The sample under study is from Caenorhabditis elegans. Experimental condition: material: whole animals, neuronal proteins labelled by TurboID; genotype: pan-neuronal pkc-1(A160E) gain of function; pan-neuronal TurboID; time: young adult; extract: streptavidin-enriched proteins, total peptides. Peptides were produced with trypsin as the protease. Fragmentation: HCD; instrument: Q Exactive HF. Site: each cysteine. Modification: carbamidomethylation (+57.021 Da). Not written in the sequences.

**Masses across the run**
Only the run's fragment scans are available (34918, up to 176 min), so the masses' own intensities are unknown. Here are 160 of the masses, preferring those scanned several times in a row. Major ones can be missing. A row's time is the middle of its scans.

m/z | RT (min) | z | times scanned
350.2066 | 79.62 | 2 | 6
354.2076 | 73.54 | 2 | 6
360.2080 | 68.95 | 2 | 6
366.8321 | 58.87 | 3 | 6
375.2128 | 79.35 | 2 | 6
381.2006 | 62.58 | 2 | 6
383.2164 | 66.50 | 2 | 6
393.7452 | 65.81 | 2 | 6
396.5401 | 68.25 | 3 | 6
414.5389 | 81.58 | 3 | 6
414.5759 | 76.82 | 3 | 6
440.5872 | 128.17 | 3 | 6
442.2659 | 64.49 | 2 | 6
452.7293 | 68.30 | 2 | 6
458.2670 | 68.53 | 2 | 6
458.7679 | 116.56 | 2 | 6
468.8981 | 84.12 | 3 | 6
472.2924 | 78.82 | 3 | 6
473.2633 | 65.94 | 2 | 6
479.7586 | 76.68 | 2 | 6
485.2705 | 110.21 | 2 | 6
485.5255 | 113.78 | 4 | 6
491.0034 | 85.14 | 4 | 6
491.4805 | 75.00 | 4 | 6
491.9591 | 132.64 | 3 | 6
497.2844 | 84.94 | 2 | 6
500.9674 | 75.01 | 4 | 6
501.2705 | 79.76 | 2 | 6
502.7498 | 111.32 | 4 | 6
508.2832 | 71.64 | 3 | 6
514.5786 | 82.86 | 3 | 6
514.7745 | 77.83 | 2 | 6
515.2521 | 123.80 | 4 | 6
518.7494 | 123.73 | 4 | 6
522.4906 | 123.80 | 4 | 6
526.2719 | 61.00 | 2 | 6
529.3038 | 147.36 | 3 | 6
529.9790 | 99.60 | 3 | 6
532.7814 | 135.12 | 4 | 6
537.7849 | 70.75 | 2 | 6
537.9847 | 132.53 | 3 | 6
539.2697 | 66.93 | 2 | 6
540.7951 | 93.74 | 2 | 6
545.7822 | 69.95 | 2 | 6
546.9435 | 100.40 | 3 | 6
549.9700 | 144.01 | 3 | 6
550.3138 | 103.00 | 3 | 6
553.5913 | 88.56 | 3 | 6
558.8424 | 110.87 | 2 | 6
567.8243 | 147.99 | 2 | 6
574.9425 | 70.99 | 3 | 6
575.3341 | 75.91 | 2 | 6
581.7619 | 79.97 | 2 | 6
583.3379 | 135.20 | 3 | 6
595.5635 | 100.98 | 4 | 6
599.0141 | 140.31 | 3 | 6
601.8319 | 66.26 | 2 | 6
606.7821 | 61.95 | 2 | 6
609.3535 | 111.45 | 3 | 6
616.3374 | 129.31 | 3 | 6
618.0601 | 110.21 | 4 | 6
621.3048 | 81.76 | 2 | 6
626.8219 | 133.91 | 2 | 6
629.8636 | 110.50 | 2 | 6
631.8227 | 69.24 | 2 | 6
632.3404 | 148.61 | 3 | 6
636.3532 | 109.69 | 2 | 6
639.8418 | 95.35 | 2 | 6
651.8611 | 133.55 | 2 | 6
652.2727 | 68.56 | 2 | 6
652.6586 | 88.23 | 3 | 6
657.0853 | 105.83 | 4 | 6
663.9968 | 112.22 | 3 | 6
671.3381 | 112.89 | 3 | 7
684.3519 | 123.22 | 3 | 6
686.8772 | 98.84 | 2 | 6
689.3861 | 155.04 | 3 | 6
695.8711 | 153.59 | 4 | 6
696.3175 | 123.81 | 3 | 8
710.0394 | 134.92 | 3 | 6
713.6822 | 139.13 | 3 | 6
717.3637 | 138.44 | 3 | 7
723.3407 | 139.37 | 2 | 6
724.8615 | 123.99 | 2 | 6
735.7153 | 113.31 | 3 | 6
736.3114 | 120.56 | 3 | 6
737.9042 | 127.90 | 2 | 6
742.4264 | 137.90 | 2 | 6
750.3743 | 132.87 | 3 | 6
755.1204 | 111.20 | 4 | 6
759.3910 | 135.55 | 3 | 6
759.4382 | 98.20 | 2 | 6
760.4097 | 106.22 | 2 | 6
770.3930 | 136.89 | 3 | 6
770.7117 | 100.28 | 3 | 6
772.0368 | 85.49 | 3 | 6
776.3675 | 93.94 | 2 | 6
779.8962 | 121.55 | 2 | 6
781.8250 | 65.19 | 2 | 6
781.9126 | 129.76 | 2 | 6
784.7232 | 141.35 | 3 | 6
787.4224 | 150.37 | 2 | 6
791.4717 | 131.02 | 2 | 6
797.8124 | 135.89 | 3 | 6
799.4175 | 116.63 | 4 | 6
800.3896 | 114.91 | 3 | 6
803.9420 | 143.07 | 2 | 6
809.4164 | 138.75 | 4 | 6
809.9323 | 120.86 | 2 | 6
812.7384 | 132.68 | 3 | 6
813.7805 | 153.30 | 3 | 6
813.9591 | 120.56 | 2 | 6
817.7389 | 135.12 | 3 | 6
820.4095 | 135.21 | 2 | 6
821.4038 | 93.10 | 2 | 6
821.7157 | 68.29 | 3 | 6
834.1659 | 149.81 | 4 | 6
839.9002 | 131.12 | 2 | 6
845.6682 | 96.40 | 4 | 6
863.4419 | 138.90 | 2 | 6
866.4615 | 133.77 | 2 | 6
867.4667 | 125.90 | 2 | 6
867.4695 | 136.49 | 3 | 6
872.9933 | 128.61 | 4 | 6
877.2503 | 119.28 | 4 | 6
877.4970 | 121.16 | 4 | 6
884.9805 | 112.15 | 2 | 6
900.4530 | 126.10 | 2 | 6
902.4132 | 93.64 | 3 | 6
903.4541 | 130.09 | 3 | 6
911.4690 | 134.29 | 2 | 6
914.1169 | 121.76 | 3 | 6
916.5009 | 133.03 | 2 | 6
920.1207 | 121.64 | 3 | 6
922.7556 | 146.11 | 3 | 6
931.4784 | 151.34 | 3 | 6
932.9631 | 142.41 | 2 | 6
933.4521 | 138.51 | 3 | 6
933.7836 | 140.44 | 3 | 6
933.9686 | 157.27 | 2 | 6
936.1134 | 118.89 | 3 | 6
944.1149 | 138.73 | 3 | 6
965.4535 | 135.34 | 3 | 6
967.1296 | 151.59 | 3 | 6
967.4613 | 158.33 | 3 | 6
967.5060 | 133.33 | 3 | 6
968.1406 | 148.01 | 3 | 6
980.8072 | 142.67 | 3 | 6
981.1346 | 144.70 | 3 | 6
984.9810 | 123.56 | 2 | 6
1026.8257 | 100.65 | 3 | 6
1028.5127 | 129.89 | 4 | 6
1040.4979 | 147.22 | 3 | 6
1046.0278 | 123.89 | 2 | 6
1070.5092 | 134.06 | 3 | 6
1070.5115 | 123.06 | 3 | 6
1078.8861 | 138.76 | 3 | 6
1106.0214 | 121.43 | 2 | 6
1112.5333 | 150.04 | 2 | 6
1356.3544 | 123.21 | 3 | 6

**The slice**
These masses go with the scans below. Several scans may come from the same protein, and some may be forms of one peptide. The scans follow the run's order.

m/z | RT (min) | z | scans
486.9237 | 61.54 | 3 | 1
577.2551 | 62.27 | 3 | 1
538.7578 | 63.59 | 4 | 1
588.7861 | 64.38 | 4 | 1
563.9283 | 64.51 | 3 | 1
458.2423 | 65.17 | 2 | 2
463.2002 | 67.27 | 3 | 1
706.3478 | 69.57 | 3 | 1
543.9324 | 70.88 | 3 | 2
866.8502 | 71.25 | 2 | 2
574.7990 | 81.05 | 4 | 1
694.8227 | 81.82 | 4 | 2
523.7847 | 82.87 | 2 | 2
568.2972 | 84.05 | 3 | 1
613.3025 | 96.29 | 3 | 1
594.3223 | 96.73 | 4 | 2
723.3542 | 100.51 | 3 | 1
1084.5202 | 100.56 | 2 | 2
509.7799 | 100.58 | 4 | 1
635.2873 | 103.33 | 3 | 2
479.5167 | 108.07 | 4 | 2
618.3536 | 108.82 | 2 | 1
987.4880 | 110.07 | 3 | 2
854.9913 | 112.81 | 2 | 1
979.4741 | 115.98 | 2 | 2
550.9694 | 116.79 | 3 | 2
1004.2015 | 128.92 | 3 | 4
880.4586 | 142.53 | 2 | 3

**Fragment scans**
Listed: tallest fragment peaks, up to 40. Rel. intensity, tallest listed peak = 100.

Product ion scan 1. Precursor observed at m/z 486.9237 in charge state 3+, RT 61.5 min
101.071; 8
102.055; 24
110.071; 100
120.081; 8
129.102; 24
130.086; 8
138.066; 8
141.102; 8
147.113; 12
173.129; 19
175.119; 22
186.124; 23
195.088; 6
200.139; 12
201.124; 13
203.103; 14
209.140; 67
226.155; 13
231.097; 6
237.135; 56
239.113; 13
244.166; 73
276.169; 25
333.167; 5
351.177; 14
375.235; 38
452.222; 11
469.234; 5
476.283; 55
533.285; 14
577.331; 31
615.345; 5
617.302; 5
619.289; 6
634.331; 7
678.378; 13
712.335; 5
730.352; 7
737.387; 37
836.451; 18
Likeliest peptide: NVHTVTETTTVTR [very high, 99%]
Protein: AO13 ankyrin (unc-44, Q17343)
Annotation: 102.055 -> immonium E; 110.071 -> immonium H; 173.129 -> int TV-CO; 175.119 -> y1; 186.124 -> a2; 201.124 -> int TV; 203.103 -> int TT; 209.140 -> int VH-CO; 231.097 -> int TE; 237.135 -> int VH; 239.113 -> int HT; 276.169 -> y2; 333.167 -> b3-H2O; 351.177 -> b3; 375.235 -> y3; 452.222 -> b4; 476.283 -> y4; 533.285 -> b5-H2O; 577.331 -> y5; 634.331 -> b6-H2O; 678.378 -> y6

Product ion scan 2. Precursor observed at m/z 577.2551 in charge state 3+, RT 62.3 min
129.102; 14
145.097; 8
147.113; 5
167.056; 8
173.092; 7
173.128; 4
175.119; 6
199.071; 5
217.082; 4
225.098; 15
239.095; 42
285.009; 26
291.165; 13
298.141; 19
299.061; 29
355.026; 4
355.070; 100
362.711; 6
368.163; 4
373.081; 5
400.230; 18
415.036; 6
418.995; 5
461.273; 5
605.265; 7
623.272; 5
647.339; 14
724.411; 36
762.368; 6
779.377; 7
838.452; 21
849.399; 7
Likeliest peptide: SHPDSVEESDGEGLGSK [very high, 99%]
Protein: AO13 ankyrin (unc-44, Q17343)
Annotation: 129.102 -> y1-H2O; 147.113 -> y1; 225.098 -> b2; 291.165 -> y3; 461.273 -> y5; 605.265 -> b6-H2O; 623.272 -> b6; 647.339 -> y7; 762.368 -> y8; 849.399 -> y9

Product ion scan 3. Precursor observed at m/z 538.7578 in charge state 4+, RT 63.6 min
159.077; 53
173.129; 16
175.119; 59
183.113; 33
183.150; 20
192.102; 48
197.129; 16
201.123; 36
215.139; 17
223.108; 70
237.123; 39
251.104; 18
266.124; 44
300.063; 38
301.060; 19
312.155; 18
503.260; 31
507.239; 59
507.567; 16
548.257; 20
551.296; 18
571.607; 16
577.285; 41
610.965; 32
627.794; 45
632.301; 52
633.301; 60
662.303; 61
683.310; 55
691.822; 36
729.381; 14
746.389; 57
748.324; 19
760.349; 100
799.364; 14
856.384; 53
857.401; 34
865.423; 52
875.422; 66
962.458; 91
Likeliest peptide: ASYTPLHQAAQQGHNNCVR [very high, 99%]
Protein: AO13 ankyrin (unc-44, Q17343)
Annotation: 159.077 -> b2; 175.119 -> y1; 223.108 -> int SY-CO; 251.104 -> int SY; 266.124 -> y4-NH3(2+); 507.239 -> y13(3+); 548.257 -> y4; 577.285 -> y15(3+); 610.965 -> y16(3+); 627.794 -> y11(2+); 662.303 -> y5; 683.310 -> y12-NH3(2+); 691.822 -> y12(2+); 760.349 -> y13(2+); 799.364 -> y6; 856.384 -> y7; 865.423 -> y15(2+)

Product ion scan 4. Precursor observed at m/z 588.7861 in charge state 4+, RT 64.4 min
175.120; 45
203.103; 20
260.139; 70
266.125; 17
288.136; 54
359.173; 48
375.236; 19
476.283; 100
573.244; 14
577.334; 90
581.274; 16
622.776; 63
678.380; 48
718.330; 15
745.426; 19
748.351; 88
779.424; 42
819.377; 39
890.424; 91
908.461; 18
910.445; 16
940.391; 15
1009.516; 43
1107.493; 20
Likeliest peptide: VSHQEHPYEHVTETTTTVTR [very high, 99%]
Protein: AO13 ankyrin (unc-44, Q17343)
Annotation: 175.120 -> y1; 203.103 -> int TT; 266.125 -> int HQ; 375.236 -> y3; 476.283 -> y4; 577.334 -> y5; 581.274 -> b5; 622.776 -> b10(2+); 678.380 -> y6; 718.330 -> b6; 779.424 -> y7; 908.461 -> y8; 1009.516 -> y9; 1107.493 -> b9

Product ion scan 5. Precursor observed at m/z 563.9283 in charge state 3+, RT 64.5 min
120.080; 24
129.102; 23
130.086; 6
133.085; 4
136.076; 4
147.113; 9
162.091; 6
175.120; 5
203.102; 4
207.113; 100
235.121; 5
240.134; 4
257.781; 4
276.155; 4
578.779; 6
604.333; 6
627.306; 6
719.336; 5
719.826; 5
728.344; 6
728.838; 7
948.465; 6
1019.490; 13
Likeliest peptide: SFDSPHASEQSQIEK [very high, 99%]
Protein: AO13 ankyrin (unc-44, Q17343)
Annotation: 120.080 -> immonium F; 129.102 -> y1-H2O; 130.086 -> y1-NH3; 147.113 -> y1; 207.113 -> a2; 276.155 -> y2; 578.779 -> y10(2+); 604.333 -> y5; 627.306 -> y11(2+); 719.336 -> y13-H2O(2+); 719.826 -> y13-NH3(2+); 728.344 -> y13(2+); 948.465 -> y8; 1019.490 -> y9

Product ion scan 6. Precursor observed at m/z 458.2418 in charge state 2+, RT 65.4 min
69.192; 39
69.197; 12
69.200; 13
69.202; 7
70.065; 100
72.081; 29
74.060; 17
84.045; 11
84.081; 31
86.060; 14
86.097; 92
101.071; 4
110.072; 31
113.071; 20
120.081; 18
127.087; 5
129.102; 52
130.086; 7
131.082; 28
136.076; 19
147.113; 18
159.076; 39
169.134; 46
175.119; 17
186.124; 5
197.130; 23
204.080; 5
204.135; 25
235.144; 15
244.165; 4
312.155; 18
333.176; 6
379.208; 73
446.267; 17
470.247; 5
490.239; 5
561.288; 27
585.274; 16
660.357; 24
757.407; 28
Likeliest peptide: GTPVDIEGK [very high, 99%]
Protein: AO13 ankyrin (unc-44, Q17343)
Annotation: 70.065 -> immonium P; 72.081 -> immonium V; 74.060 -> immonium T; 84.045 -> immonium E-H2O; 84.081 -> immonium K-NH3; 86.097 -> immonium L/I; 129.102 -> y1-H2O; 130.086 -> y1-NH3; 131.082 -> a2; 147.113 -> y1; 159.076 -> b2; 169.134 -> int PV-CO; 186.124 -> y2-H2O; 197.130 -> int PV; 204.135 -> y2; 312.155 -> int PVD; 333.176 -> y3; 379.208 -> y7(2+); 561.288 -> y5; 660.357 -> y6; 757.407 -> y7

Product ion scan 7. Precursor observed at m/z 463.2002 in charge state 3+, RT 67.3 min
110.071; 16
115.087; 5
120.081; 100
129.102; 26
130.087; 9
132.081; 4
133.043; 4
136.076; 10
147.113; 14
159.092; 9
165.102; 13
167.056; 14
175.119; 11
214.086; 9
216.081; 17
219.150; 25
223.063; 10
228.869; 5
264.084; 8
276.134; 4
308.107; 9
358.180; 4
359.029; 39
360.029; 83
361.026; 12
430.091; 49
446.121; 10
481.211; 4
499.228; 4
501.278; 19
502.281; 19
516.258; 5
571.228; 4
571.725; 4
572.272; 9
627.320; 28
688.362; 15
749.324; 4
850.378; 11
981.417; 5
Likeliest peptide: VFCMTDDKEDK [very high, 99%]
Protein: AO13 ankyrin (unc-44, Q17343)
Annotation: 120.081 -> immonium F; 129.102 -> y1-H2O; 130.087 -> y1-NH3; 133.043 -> immonium C(cam); 147.113 -> y1; 219.150 -> a2; 571.228 -> y9(2+); 571.725 -> y9(2+) 13C; 749.324 -> y6; 850.378 -> y7; 981.417 -> y8

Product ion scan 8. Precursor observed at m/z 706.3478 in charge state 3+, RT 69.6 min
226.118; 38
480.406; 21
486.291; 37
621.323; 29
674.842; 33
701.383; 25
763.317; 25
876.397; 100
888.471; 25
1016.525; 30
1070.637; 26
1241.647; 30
Likeliest peptide: HHDQSSALPQESVSQPIEK [high, 90%]
Protein: AO13 ankyrin (unc-44, Q17343)
Annotation: 226.118 -> int PQ; 486.291 -> y4; 621.323 -> y11(2+); 701.383 -> y6; 763.317 -> b7; 876.397 -> b8; 1016.525 -> y9; 1241.647 -> y11

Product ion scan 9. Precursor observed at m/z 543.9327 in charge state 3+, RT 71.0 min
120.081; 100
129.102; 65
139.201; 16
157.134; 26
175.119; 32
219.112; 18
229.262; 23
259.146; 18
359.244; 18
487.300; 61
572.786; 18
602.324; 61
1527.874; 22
Likeliest peptide: KEDANQDNLDQALR [high, 90%]
Protein: AO13 ankyrin (unc-44, Q17343)
Annotation: 175.119 -> y1; 359.244 -> y3; 487.300 -> y4; 602.324 -> y5

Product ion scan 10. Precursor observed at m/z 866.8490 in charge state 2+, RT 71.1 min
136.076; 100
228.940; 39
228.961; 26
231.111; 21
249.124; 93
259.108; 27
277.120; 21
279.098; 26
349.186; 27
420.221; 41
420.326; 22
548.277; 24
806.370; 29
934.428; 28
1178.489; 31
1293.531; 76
Likeliest peptide: EFYDEDQEEQASSR [very high, 99%]
Protein: AO13 ankyrin (unc-44, Q17343)
Annotation: 136.076 -> immonium Y; 249.124 -> a2; 259.108 -> b2-H2O; 277.120 -> b2; 279.098 -> int YD; 349.186 -> y3; 420.221 -> y4; 548.277 -> y5; 806.370 -> y7; 934.428 -> y8; 1178.489 -> y10; 1293.531 -> y11

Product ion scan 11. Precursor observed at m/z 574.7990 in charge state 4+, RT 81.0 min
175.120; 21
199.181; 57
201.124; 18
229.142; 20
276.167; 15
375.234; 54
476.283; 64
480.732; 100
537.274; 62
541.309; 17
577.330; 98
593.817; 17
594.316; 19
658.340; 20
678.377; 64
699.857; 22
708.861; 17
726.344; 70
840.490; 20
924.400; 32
Likeliest peptide: EVRPDEPHIIETTTTTTVTR [very high, 99%]
Protein: AO13 ankyrin (unc-44, Q17343)
Annotation: 175.120 -> y1; 201.124 -> a2; 276.167 -> y2; 375.234 -> y3; 476.283 -> y4; 480.732 -> b8(2+); 537.274 -> b9(2+); 577.330 -> y5; 593.817 -> b10(2+); 594.316 -> b10(2+) 13C; 658.340 -> b11(2+); 678.377 -> y6; 699.857 -> b12-H2O(2+); 708.861 -> b12(2+); 726.344 -> b6

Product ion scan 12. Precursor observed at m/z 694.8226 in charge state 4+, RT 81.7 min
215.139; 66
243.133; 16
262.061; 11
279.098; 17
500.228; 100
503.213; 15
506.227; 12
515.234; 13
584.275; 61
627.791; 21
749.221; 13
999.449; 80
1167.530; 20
Likeliest peptide: ELYDEPEKGNVTFSPAPSSHAESER [low, 60%]
Protein: AO13 ankyrin (unc-44, Q17343), if the peptide is right
Annotation: 215.139 -> a2; 243.133 -> b2; 279.098 -> int YD; 500.228 -> y9(2+); 503.213 -> b4-H2O; 584.275 -> y11(2+); 627.791 -> y12(2+); 999.449 -> y9; 1167.530 -> y11

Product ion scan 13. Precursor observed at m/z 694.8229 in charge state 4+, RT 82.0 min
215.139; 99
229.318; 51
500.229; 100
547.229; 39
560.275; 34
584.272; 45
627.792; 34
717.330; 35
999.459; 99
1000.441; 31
Likeliest peptide: ELYDEPEKGNVTFSPAPSSHAESER [low, 60%]
Protein: AO13 ankyrin (unc-44, Q17343), if the peptide is right
Annotation: 215.139 -> a2; 500.229 -> y9(2+); 584.272 -> y11(2+); 627.792 -> y12(2+); 999.459 -> y9

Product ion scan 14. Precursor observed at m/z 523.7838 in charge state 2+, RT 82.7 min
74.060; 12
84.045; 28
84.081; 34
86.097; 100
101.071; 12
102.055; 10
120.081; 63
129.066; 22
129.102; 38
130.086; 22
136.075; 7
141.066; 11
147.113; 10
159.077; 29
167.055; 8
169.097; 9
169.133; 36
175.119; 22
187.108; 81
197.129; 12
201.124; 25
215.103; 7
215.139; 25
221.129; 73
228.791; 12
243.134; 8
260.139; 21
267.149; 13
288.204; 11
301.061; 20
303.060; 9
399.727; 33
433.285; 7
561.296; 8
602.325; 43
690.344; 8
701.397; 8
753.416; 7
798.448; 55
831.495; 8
Likeliest peptide: TFPVEGQLR [very high, 99%]
Protein: AO13 ankyrin (unc-44, Q17343)
Annotation: 74.060 -> a1; 84.045 -> immonium E-H2O; 86.097 -> immonium L/I; 101.071 -> immonium Q; 102.055 -> immonium E; 120.081 -> immonium F; 169.133 -> int PV-CO; 175.119 -> y1; 197.129 -> int PV; 221.129 -> a2; 288.204 -> y2; 399.727 -> y7(2+); 602.325 -> y5; 701.397 -> y6; 798.448 -> y7

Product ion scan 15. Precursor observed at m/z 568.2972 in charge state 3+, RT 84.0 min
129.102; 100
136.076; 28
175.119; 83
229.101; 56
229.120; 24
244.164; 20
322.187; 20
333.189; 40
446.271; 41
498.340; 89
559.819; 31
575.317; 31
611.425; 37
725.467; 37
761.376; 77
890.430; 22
Likeliest peptide: LAHPPPLSEGEELASR [high, 90%]
Protein: AO13 ankyrin (unc-44, Q17343)
Annotation: 175.119 -> y1; 322.187 -> b3; 333.189 -> y3; 446.271 -> y4; 575.317 -> y5; 761.376 -> y7; 890.430 -> y8

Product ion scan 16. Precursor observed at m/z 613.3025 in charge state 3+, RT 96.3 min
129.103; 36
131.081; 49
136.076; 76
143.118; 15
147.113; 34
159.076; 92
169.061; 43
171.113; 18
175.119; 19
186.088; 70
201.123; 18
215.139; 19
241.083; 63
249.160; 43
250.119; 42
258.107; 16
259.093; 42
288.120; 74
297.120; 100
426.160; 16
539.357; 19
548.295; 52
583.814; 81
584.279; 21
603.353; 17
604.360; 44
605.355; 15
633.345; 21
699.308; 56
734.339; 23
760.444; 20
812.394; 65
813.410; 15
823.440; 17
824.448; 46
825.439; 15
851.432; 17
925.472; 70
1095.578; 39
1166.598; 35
Likeliest peptide: EGQEEVAGILLDHNADK [very high, 99%]
Protein: AO13 ankyrin (unc-44, Q17343)
Annotation: 129.103 -> y1-H2O; 143.118 -> int VA-CO; 147.113 -> y1; 159.076 -> a2; 169.061 -> b2-H2O; 171.113 -> int VA; 186.088 -> int GQ; 241.083 -> int EE-H2O; 258.107 -> int QE; 259.093 -> int EE; 297.120 -> b3-H2O; 426.160 -> b4-H2O; 548.295 -> y10(2+); 583.814 -> y11(2+); 584.279 -> y5; 633.345 -> y12(2+); 699.308 -> y6; 812.394 -> y7; 925.472 -> y8; 1095.578 -> y10

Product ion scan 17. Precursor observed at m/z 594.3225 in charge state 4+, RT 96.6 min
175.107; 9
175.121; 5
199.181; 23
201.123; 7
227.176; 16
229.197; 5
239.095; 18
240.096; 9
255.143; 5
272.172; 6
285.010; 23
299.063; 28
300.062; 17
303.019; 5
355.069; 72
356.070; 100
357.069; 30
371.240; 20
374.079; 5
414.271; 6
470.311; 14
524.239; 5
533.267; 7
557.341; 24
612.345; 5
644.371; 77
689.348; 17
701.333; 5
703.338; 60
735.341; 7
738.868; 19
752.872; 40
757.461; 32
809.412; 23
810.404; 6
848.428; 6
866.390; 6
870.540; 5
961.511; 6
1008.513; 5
Likeliest peptide: VRQEVHCVGPEGGVIISSVVPR [very high, 99%]
Protein: AO13 ankyrin (unc-44, Q17343)
Annotation: 175.121 -> y1; 199.181 -> int II-CO; 201.123 -> int IS; 227.176 -> int II; 255.143 -> y2-NH3; 272.172 -> y2; 371.240 -> y3; 470.311 -> y4; 533.267 -> b9(2+); 557.341 -> y5; 612.345 -> b5; 644.371 -> y6; 703.338 -> b13(2+); 752.872 -> b14(2+); 757.461 -> y7; 809.412 -> b15(2+); 870.540 -> y8; 1008.513 -> b8

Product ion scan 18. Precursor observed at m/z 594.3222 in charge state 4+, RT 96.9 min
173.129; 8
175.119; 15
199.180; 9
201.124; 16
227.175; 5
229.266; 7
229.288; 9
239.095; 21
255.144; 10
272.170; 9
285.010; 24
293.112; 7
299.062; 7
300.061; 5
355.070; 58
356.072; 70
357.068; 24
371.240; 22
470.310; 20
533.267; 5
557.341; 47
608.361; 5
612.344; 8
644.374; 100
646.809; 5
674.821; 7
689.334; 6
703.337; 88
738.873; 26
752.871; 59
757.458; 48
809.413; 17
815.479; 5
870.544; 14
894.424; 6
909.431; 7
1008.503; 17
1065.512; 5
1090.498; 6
The same precursor as scan 17 and at about the same time. The peaks in common include scan 17's y1, y2, y3, y4, y5, y6, y7 and y8.
Likeliest peptide: VRQEVHCVGPEGGVIISSVVPR [very high, 99%]
Protein: AO13 ankyrin (unc-44, Q17343)
Annotation: 173.129 -> int IS-CO; 175.119 -> y1; 199.180 -> int II-CO; 201.124 -> int IS; 227.175 -> int II; 255.144 -> y2-NH3; 272.170 -> y2; 371.240 -> y3; 470.310 -> y4; 533.267 -> b9(2+); 557.341 -> y5; 612.344 -> b5; 644.374 -> y6; 674.821 -> b12(2+); 703.337 -> b13(2+); 752.871 -> b14(2+); 757.458 -> y7; 809.413 -> b15(2+); 870.544 -> y8; 909.431 -> b7; 1008.503 -> b8

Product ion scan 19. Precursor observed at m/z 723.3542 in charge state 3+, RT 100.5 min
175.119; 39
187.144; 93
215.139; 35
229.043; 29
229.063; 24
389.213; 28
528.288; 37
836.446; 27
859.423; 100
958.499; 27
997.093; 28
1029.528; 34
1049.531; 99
Likeliest peptide: TITTTYEDDVAVNENIVDR [high, 90%]
Protein: AO13 ankyrin (unc-44, Q17343)
Annotation: 175.119 -> y1; 187.144 -> a2; 215.139 -> b2; 389.213 -> y3; 859.423 -> y7; 958.499 -> y8; 1029.528 -> y9

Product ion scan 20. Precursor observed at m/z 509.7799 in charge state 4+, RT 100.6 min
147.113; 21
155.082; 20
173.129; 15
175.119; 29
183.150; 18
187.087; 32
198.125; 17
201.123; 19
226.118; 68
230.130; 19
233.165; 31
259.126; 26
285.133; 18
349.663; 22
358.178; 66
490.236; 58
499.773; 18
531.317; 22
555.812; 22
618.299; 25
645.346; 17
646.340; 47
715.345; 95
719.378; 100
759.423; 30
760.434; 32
Likeliest peptide: FHKPITLCIPLPQSNNR via the M+1 peak [high, 90%]
Protein: AO13 ankyrin (unc-44, Q17343)
Annotation: 175.119 -> y1; 285.133 -> b2; 349.663 -> y6-NH3(2+); 358.178 -> y6(2+); 490.236 -> y4; 555.812 -> b9(2+); 618.299 -> y5; 715.345 -> y6

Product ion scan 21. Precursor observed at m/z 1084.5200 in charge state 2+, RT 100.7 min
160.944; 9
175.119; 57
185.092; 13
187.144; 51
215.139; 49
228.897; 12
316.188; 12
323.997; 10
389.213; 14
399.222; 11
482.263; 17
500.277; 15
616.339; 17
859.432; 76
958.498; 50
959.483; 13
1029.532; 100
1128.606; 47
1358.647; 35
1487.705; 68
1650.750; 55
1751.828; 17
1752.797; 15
The same neutral mass as scan 19, in a different charge state and at about the same time. The peaks in common include scan 19's b2, y1, y3, y7, y8 and y9.
Likeliest peptide: TITTTYEDDVAVNENIVDR [very high, 99%]
Protein: AO13 ankyrin (unc-44, Q17343)
Annotation: 175.119 -> y1; 187.144 -> a2; 215.139 -> b2; 316.188 -> b3; 389.213 -> y3; 399.222 -> b4-H2O; 500.277 -> b5-H2O; 616.339 -> y5; 859.432 -> y7; 958.498 -> y8; 1029.532 -> y9; 1128.606 -> y10; 1358.647 -> y12; 1487.705 -> y13; 1650.750 -> y14; 1751.828 -> y15

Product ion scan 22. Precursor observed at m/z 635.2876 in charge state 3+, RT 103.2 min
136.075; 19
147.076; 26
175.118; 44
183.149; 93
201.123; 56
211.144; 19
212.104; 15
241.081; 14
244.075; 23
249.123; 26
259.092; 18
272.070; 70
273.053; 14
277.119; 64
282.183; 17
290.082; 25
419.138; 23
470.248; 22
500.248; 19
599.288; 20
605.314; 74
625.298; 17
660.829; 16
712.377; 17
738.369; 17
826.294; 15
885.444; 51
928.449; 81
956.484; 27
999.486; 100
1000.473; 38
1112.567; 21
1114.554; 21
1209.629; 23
Likeliest peptide: ECFEEPIASELEHASR [very high, 99%]
Protein: AO13 ankyrin (unc-44, Q17343)
Annotation: 175.118 -> y1; 183.149 -> int PI-CO; 211.144 -> int PI; 241.081 -> int EE-H2O; 249.123 -> int FE-CO; 259.092 -> int EE; 272.070 -> b2-H2O; 277.119 -> int FE; 282.183 -> int PIA; 290.082 -> b2; 419.138 -> b3-H2O; 470.248 -> y4; 500.248 -> y9(2+); 599.288 -> y5; 605.314 -> y11(2+); 660.829 -> y12-H2O(2+); 712.377 -> y6; 928.449 -> y8; 999.486 -> y9; 1112.567 -> y10; 1209.629 -> y11

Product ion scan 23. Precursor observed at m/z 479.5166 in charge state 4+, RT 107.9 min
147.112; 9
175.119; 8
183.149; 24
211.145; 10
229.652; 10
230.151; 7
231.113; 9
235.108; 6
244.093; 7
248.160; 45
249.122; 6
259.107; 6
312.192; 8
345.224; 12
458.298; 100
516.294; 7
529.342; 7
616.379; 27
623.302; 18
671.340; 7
Likeliest peptide: GKHQFLEFSGNLVPITK [high, 90%]
Protein: AO13 ankyrin (unc-44, Q17343)
Annotation: 147.112 -> y1; 183.149 -> int PI-CO; 211.145 -> int PI; 229.652 -> y4(2+); 230.151 -> y2-H2O; 235.108 -> int FS; 248.160 -> y2; 312.192 -> int PIT; 458.298 -> y4; 623.302 -> b11(2+); 671.340 -> b12-NH3(2+)

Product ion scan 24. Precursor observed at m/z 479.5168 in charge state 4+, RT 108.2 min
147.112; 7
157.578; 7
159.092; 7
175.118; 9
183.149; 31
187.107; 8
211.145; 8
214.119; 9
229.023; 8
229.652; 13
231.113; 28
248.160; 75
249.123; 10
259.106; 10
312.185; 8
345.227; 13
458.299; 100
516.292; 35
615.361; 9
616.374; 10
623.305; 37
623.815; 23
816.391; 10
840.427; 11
The same precursor as scan 23 and at about the same time. Recurring here: that scan's b11(2+), y1, y2, y4 and y4(2+).
Likeliest peptide: GKHQFLEFSGNLVPITK [high, 90%]
Protein: AO13 ankyrin (unc-44, Q17343)
Annotation: 147.112 -> y1; 183.149 -> int PI-CO; 211.145 -> int PI; 229.652 -> y4(2+); 248.160 -> y2; 458.299 -> y4; 623.305 -> b11(2+); 840.427 -> b7

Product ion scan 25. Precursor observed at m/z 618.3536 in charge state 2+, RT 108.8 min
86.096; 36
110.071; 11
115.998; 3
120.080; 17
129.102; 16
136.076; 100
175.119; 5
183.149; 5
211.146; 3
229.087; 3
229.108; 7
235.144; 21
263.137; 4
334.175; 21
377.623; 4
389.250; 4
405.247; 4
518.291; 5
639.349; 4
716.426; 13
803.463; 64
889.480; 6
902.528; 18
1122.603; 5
Likeliest peptide: LGYVSVVETLR [very high, 99%]
Protein: AO13 ankyrin (unc-44, Q17343)
Annotation: 86.096 -> immonium L/I; 136.076 -> immonium Y; 175.119 -> y1; 235.144 -> int YV-CO; 263.137 -> int YV; 334.175 -> b3; 389.250 -> y3; 518.291 -> y4; 716.426 -> y6; 803.463 -> y7; 902.528 -> y8; 1122.603 -> y10

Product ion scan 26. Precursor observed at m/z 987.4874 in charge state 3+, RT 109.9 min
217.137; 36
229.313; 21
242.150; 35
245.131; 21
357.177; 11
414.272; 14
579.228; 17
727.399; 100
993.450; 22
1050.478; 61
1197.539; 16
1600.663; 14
Likeliest peptide: LQDSQFSLSPSSHVESEIYVPESPVAK [low, 60%]
Protein: AO13 ankyrin (unc-44, Q17343), if the peptide is right
Annotation: 242.150 -> b2; 357.177 -> b3; 414.272 -> y4; 727.399 -> y7

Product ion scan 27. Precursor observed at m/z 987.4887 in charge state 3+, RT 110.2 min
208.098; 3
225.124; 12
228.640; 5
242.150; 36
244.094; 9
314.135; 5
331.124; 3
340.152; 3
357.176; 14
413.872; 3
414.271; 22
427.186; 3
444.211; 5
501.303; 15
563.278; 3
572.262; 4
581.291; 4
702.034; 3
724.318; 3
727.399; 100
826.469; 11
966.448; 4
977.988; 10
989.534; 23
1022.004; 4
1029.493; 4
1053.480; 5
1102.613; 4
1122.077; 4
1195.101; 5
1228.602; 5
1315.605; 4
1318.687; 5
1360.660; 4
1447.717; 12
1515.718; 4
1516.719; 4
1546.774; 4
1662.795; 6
Likeliest peptide: LQDSQFSLSPSSHVESEIYVPESPVAK [very high, 99%]
Protein: AO13 ankyrin (unc-44, Q17343)
Annotation: 225.124 -> b2-NH3; 242.150 -> b2; 244.094 -> int QD; 314.135 -> int PES; 331.124 -> int QDS; 340.152 -> b3-NH3; 357.176 -> b3; 414.271 -> y4; 427.186 -> b4-NH3; 444.211 -> b4; 501.303 -> y5; 572.262 -> b5; 581.291 -> int PESPVA; 727.399 -> y7; 826.469 -> y8; 977.988 -> y18(2+); 989.534 -> y9; 1102.613 -> y10; 1195.101 -> y22(2+); 1318.687 -> y12; 1447.717 -> y13

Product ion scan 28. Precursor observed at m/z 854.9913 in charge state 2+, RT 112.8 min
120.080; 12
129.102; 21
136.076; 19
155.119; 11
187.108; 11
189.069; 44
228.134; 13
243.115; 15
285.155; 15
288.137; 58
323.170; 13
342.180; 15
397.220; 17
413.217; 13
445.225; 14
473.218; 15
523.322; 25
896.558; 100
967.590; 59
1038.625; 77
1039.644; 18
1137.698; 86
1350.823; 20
Likeliest peptide: GMVAGGVVAAPVALAAVGAK [high, 90%]
Protein: AO13 ankyrin (unc-44, Q17343)
Annotation: 129.102 -> y1-H2O; 189.069 -> b2; 228.134 -> int VAG; 285.155 -> int VAGG; 288.137 -> b3; 445.225 -> a6; 473.218 -> b6; 523.322 -> int PVALAA; 896.558 -> y10; 967.590 -> y11; 1038.625 -> y12; 1137.698 -> y13; 1350.823 -> y16

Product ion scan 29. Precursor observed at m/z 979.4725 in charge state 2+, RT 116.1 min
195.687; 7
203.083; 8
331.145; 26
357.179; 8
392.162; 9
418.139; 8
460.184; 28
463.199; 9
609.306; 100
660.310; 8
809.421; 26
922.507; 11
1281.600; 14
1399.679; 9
Likeliest peptide: MAQEVYNEAISIPYMAK [high, 90%]
Protein: AO13 ankyrin (unc-44, Q17343)
Annotation: 203.083 -> b2; 331.145 -> b3; 357.179 -> int QEV; 392.162 -> int PYM; 460.184 -> b4; 463.199 -> int PYMA; 609.306 -> y5; 809.421 -> y7; 922.507 -> y8; 1399.679 -> y12

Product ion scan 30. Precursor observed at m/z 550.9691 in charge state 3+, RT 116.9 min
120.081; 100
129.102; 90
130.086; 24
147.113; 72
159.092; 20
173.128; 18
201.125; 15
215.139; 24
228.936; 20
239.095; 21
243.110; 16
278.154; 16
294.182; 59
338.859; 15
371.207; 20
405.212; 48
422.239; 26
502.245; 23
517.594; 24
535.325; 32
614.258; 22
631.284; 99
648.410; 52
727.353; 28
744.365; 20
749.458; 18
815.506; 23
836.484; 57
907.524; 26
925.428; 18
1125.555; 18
Likeliest peptide: KNQMEIASTLLQFK [very high, 99%]
Protein: AO13 ankyrin (unc-44, Q17343)
Annotation: 120.081 -> immonium F; 129.102 -> y1-H2O; 130.086 -> y1-NH3; 147.113 -> y1; 215.139 -> int TL; 243.110 -> b4-NH3(2+); 294.182 -> y2; 371.207 -> b3; 405.212 -> y3-NH3; 422.239 -> y3; 502.245 -> b4; 535.325 -> y4; 614.258 -> b5-NH3; 631.284 -> b5; 648.410 -> y5; 727.353 -> b6-NH3; 744.365 -> b6; 749.458 -> y6; 836.484 -> y7; 907.524 -> y8

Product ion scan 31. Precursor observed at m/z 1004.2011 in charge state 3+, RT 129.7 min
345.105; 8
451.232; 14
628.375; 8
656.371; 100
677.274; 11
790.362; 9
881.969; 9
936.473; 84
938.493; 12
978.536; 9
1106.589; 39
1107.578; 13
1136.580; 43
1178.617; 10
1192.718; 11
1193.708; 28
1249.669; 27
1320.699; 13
Likeliest peptide: IRSDALPPQQPICTLAISLPEYTGEIK [high, 90%]
Protein: AO13 ankyrin (unc-44, Q17343)
Annotation: 451.232 -> int PPQQ; 628.375 -> a6; 656.371 -> b6; 677.274 -> int PEYTGE; 936.473 -> y8; 978.536 -> b9; 1106.589 -> b10; 1136.580 -> y10; 1249.669 -> y11; 1320.699 -> y12

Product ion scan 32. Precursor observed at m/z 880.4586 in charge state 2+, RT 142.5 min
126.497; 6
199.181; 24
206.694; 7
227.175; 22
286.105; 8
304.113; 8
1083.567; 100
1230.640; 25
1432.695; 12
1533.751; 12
Likeliest peptide: ILTSDFPMYFAVVTR [high, 90%]
Protein: AO13 ankyrin (unc-44, Q17343)
Annotation: 199.181 -> a2; 227.175 -> b2; 286.105 -> int TSD-H2O; 304.113 -> int TSD; 1083.567 -> y9; 1230.640 -> y10; 1432.695 -> y12; 1533.751 -> y13

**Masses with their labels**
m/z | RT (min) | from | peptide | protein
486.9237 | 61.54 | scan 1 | NVHTVTETTTVTR | unc-44
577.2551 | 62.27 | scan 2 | SHPDSVEESDGEGLGSK | unc-44
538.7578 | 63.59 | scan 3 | ASYTPLHQAAQQGHNNCVR | unc-44
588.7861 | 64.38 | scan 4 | VSHQEHPYEHVTETTTTVTR | unc-44
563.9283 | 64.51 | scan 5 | SFDSPHASEQSQIEK | unc-44
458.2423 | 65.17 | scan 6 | GTPVDIEGK | unc-44
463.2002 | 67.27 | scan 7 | VFCMTDDKEDK | unc-44
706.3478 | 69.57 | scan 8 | HHDQSSALPQESVSQPIEK | unc-44
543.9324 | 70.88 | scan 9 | KEDANQDNLDQALR | unc-44
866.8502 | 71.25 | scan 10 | EFYDEDQEEQASSR | unc-44
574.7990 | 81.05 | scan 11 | EVRPDEPHIIETTTTTTVTR | unc-44
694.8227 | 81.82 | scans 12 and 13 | ELYDEPEKGNVTFSPAPSSHAESER (uncertain) | unc-44, if the peptide is right
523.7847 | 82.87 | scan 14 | TFPVEGQLR | unc-44
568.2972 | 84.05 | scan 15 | LAHPPPLSEGEELASR | unc-44
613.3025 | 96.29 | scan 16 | EGQEEVAGILLDHNADK | unc-44
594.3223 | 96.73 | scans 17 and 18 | VRQEVHCVGPEGGVIISSVVPR | unc-44
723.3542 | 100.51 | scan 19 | TITTTYEDDVAVNENIVDR | unc-44
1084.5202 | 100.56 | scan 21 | TITTTYEDDVAVNENIVDR | unc-44
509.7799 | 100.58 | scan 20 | FHKPITLCIPLPQSNNR via the M+1 peak | unc-44
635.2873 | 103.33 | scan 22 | ECFEEPIASELEHASR | unc-44
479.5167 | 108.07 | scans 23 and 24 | GKHQFLEFSGNLVPITK | unc-44
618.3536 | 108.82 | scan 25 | LGYVSVVETLR | unc-44
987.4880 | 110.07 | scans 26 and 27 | LQDSQFSLSPSSHVESEIYVPESPVAK | unc-44
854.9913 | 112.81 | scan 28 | GMVAGGVVAAPVALAAVGAK | unc-44
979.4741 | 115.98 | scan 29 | MAQEVYNEAISIPYMAK | unc-44
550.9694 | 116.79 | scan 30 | KNQMEIASTLLQFK | unc-44
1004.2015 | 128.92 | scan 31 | IRSDALPPQQPICTLAISLPEYTGEIK | unc-44
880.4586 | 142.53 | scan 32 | ILTSDFPMYFAVVTR | unc-44

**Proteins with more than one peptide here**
- Scans 1, 2, 3, 4, 5, 6, 7, 8, 9, 10, 11, 14, 15, 16, 17, 18, 19, 20, 21, 22, 23, 24, 25, 27, 28, 29, 30, 31 and 32: 26 peptides of AO13 ankyrin (unc-44, Q17343). These scans cover residues 534-550, 580-588, 633-646, 754-772, 798-808, 1054-1069, 1151-1187, 1238-1254, 1326-1342, 1350-1369, 1391-1407, 1452-1478, 1556-1569, 1696-1714, 2301-2320, 2438-2451, 2492-2520, 2703-2719, 2728-2747, 3543-3562, 3736-3762, 3875-3889 and 3904-3922 of its 6994 residues. Scans 12, 13 and 26 may belong here too.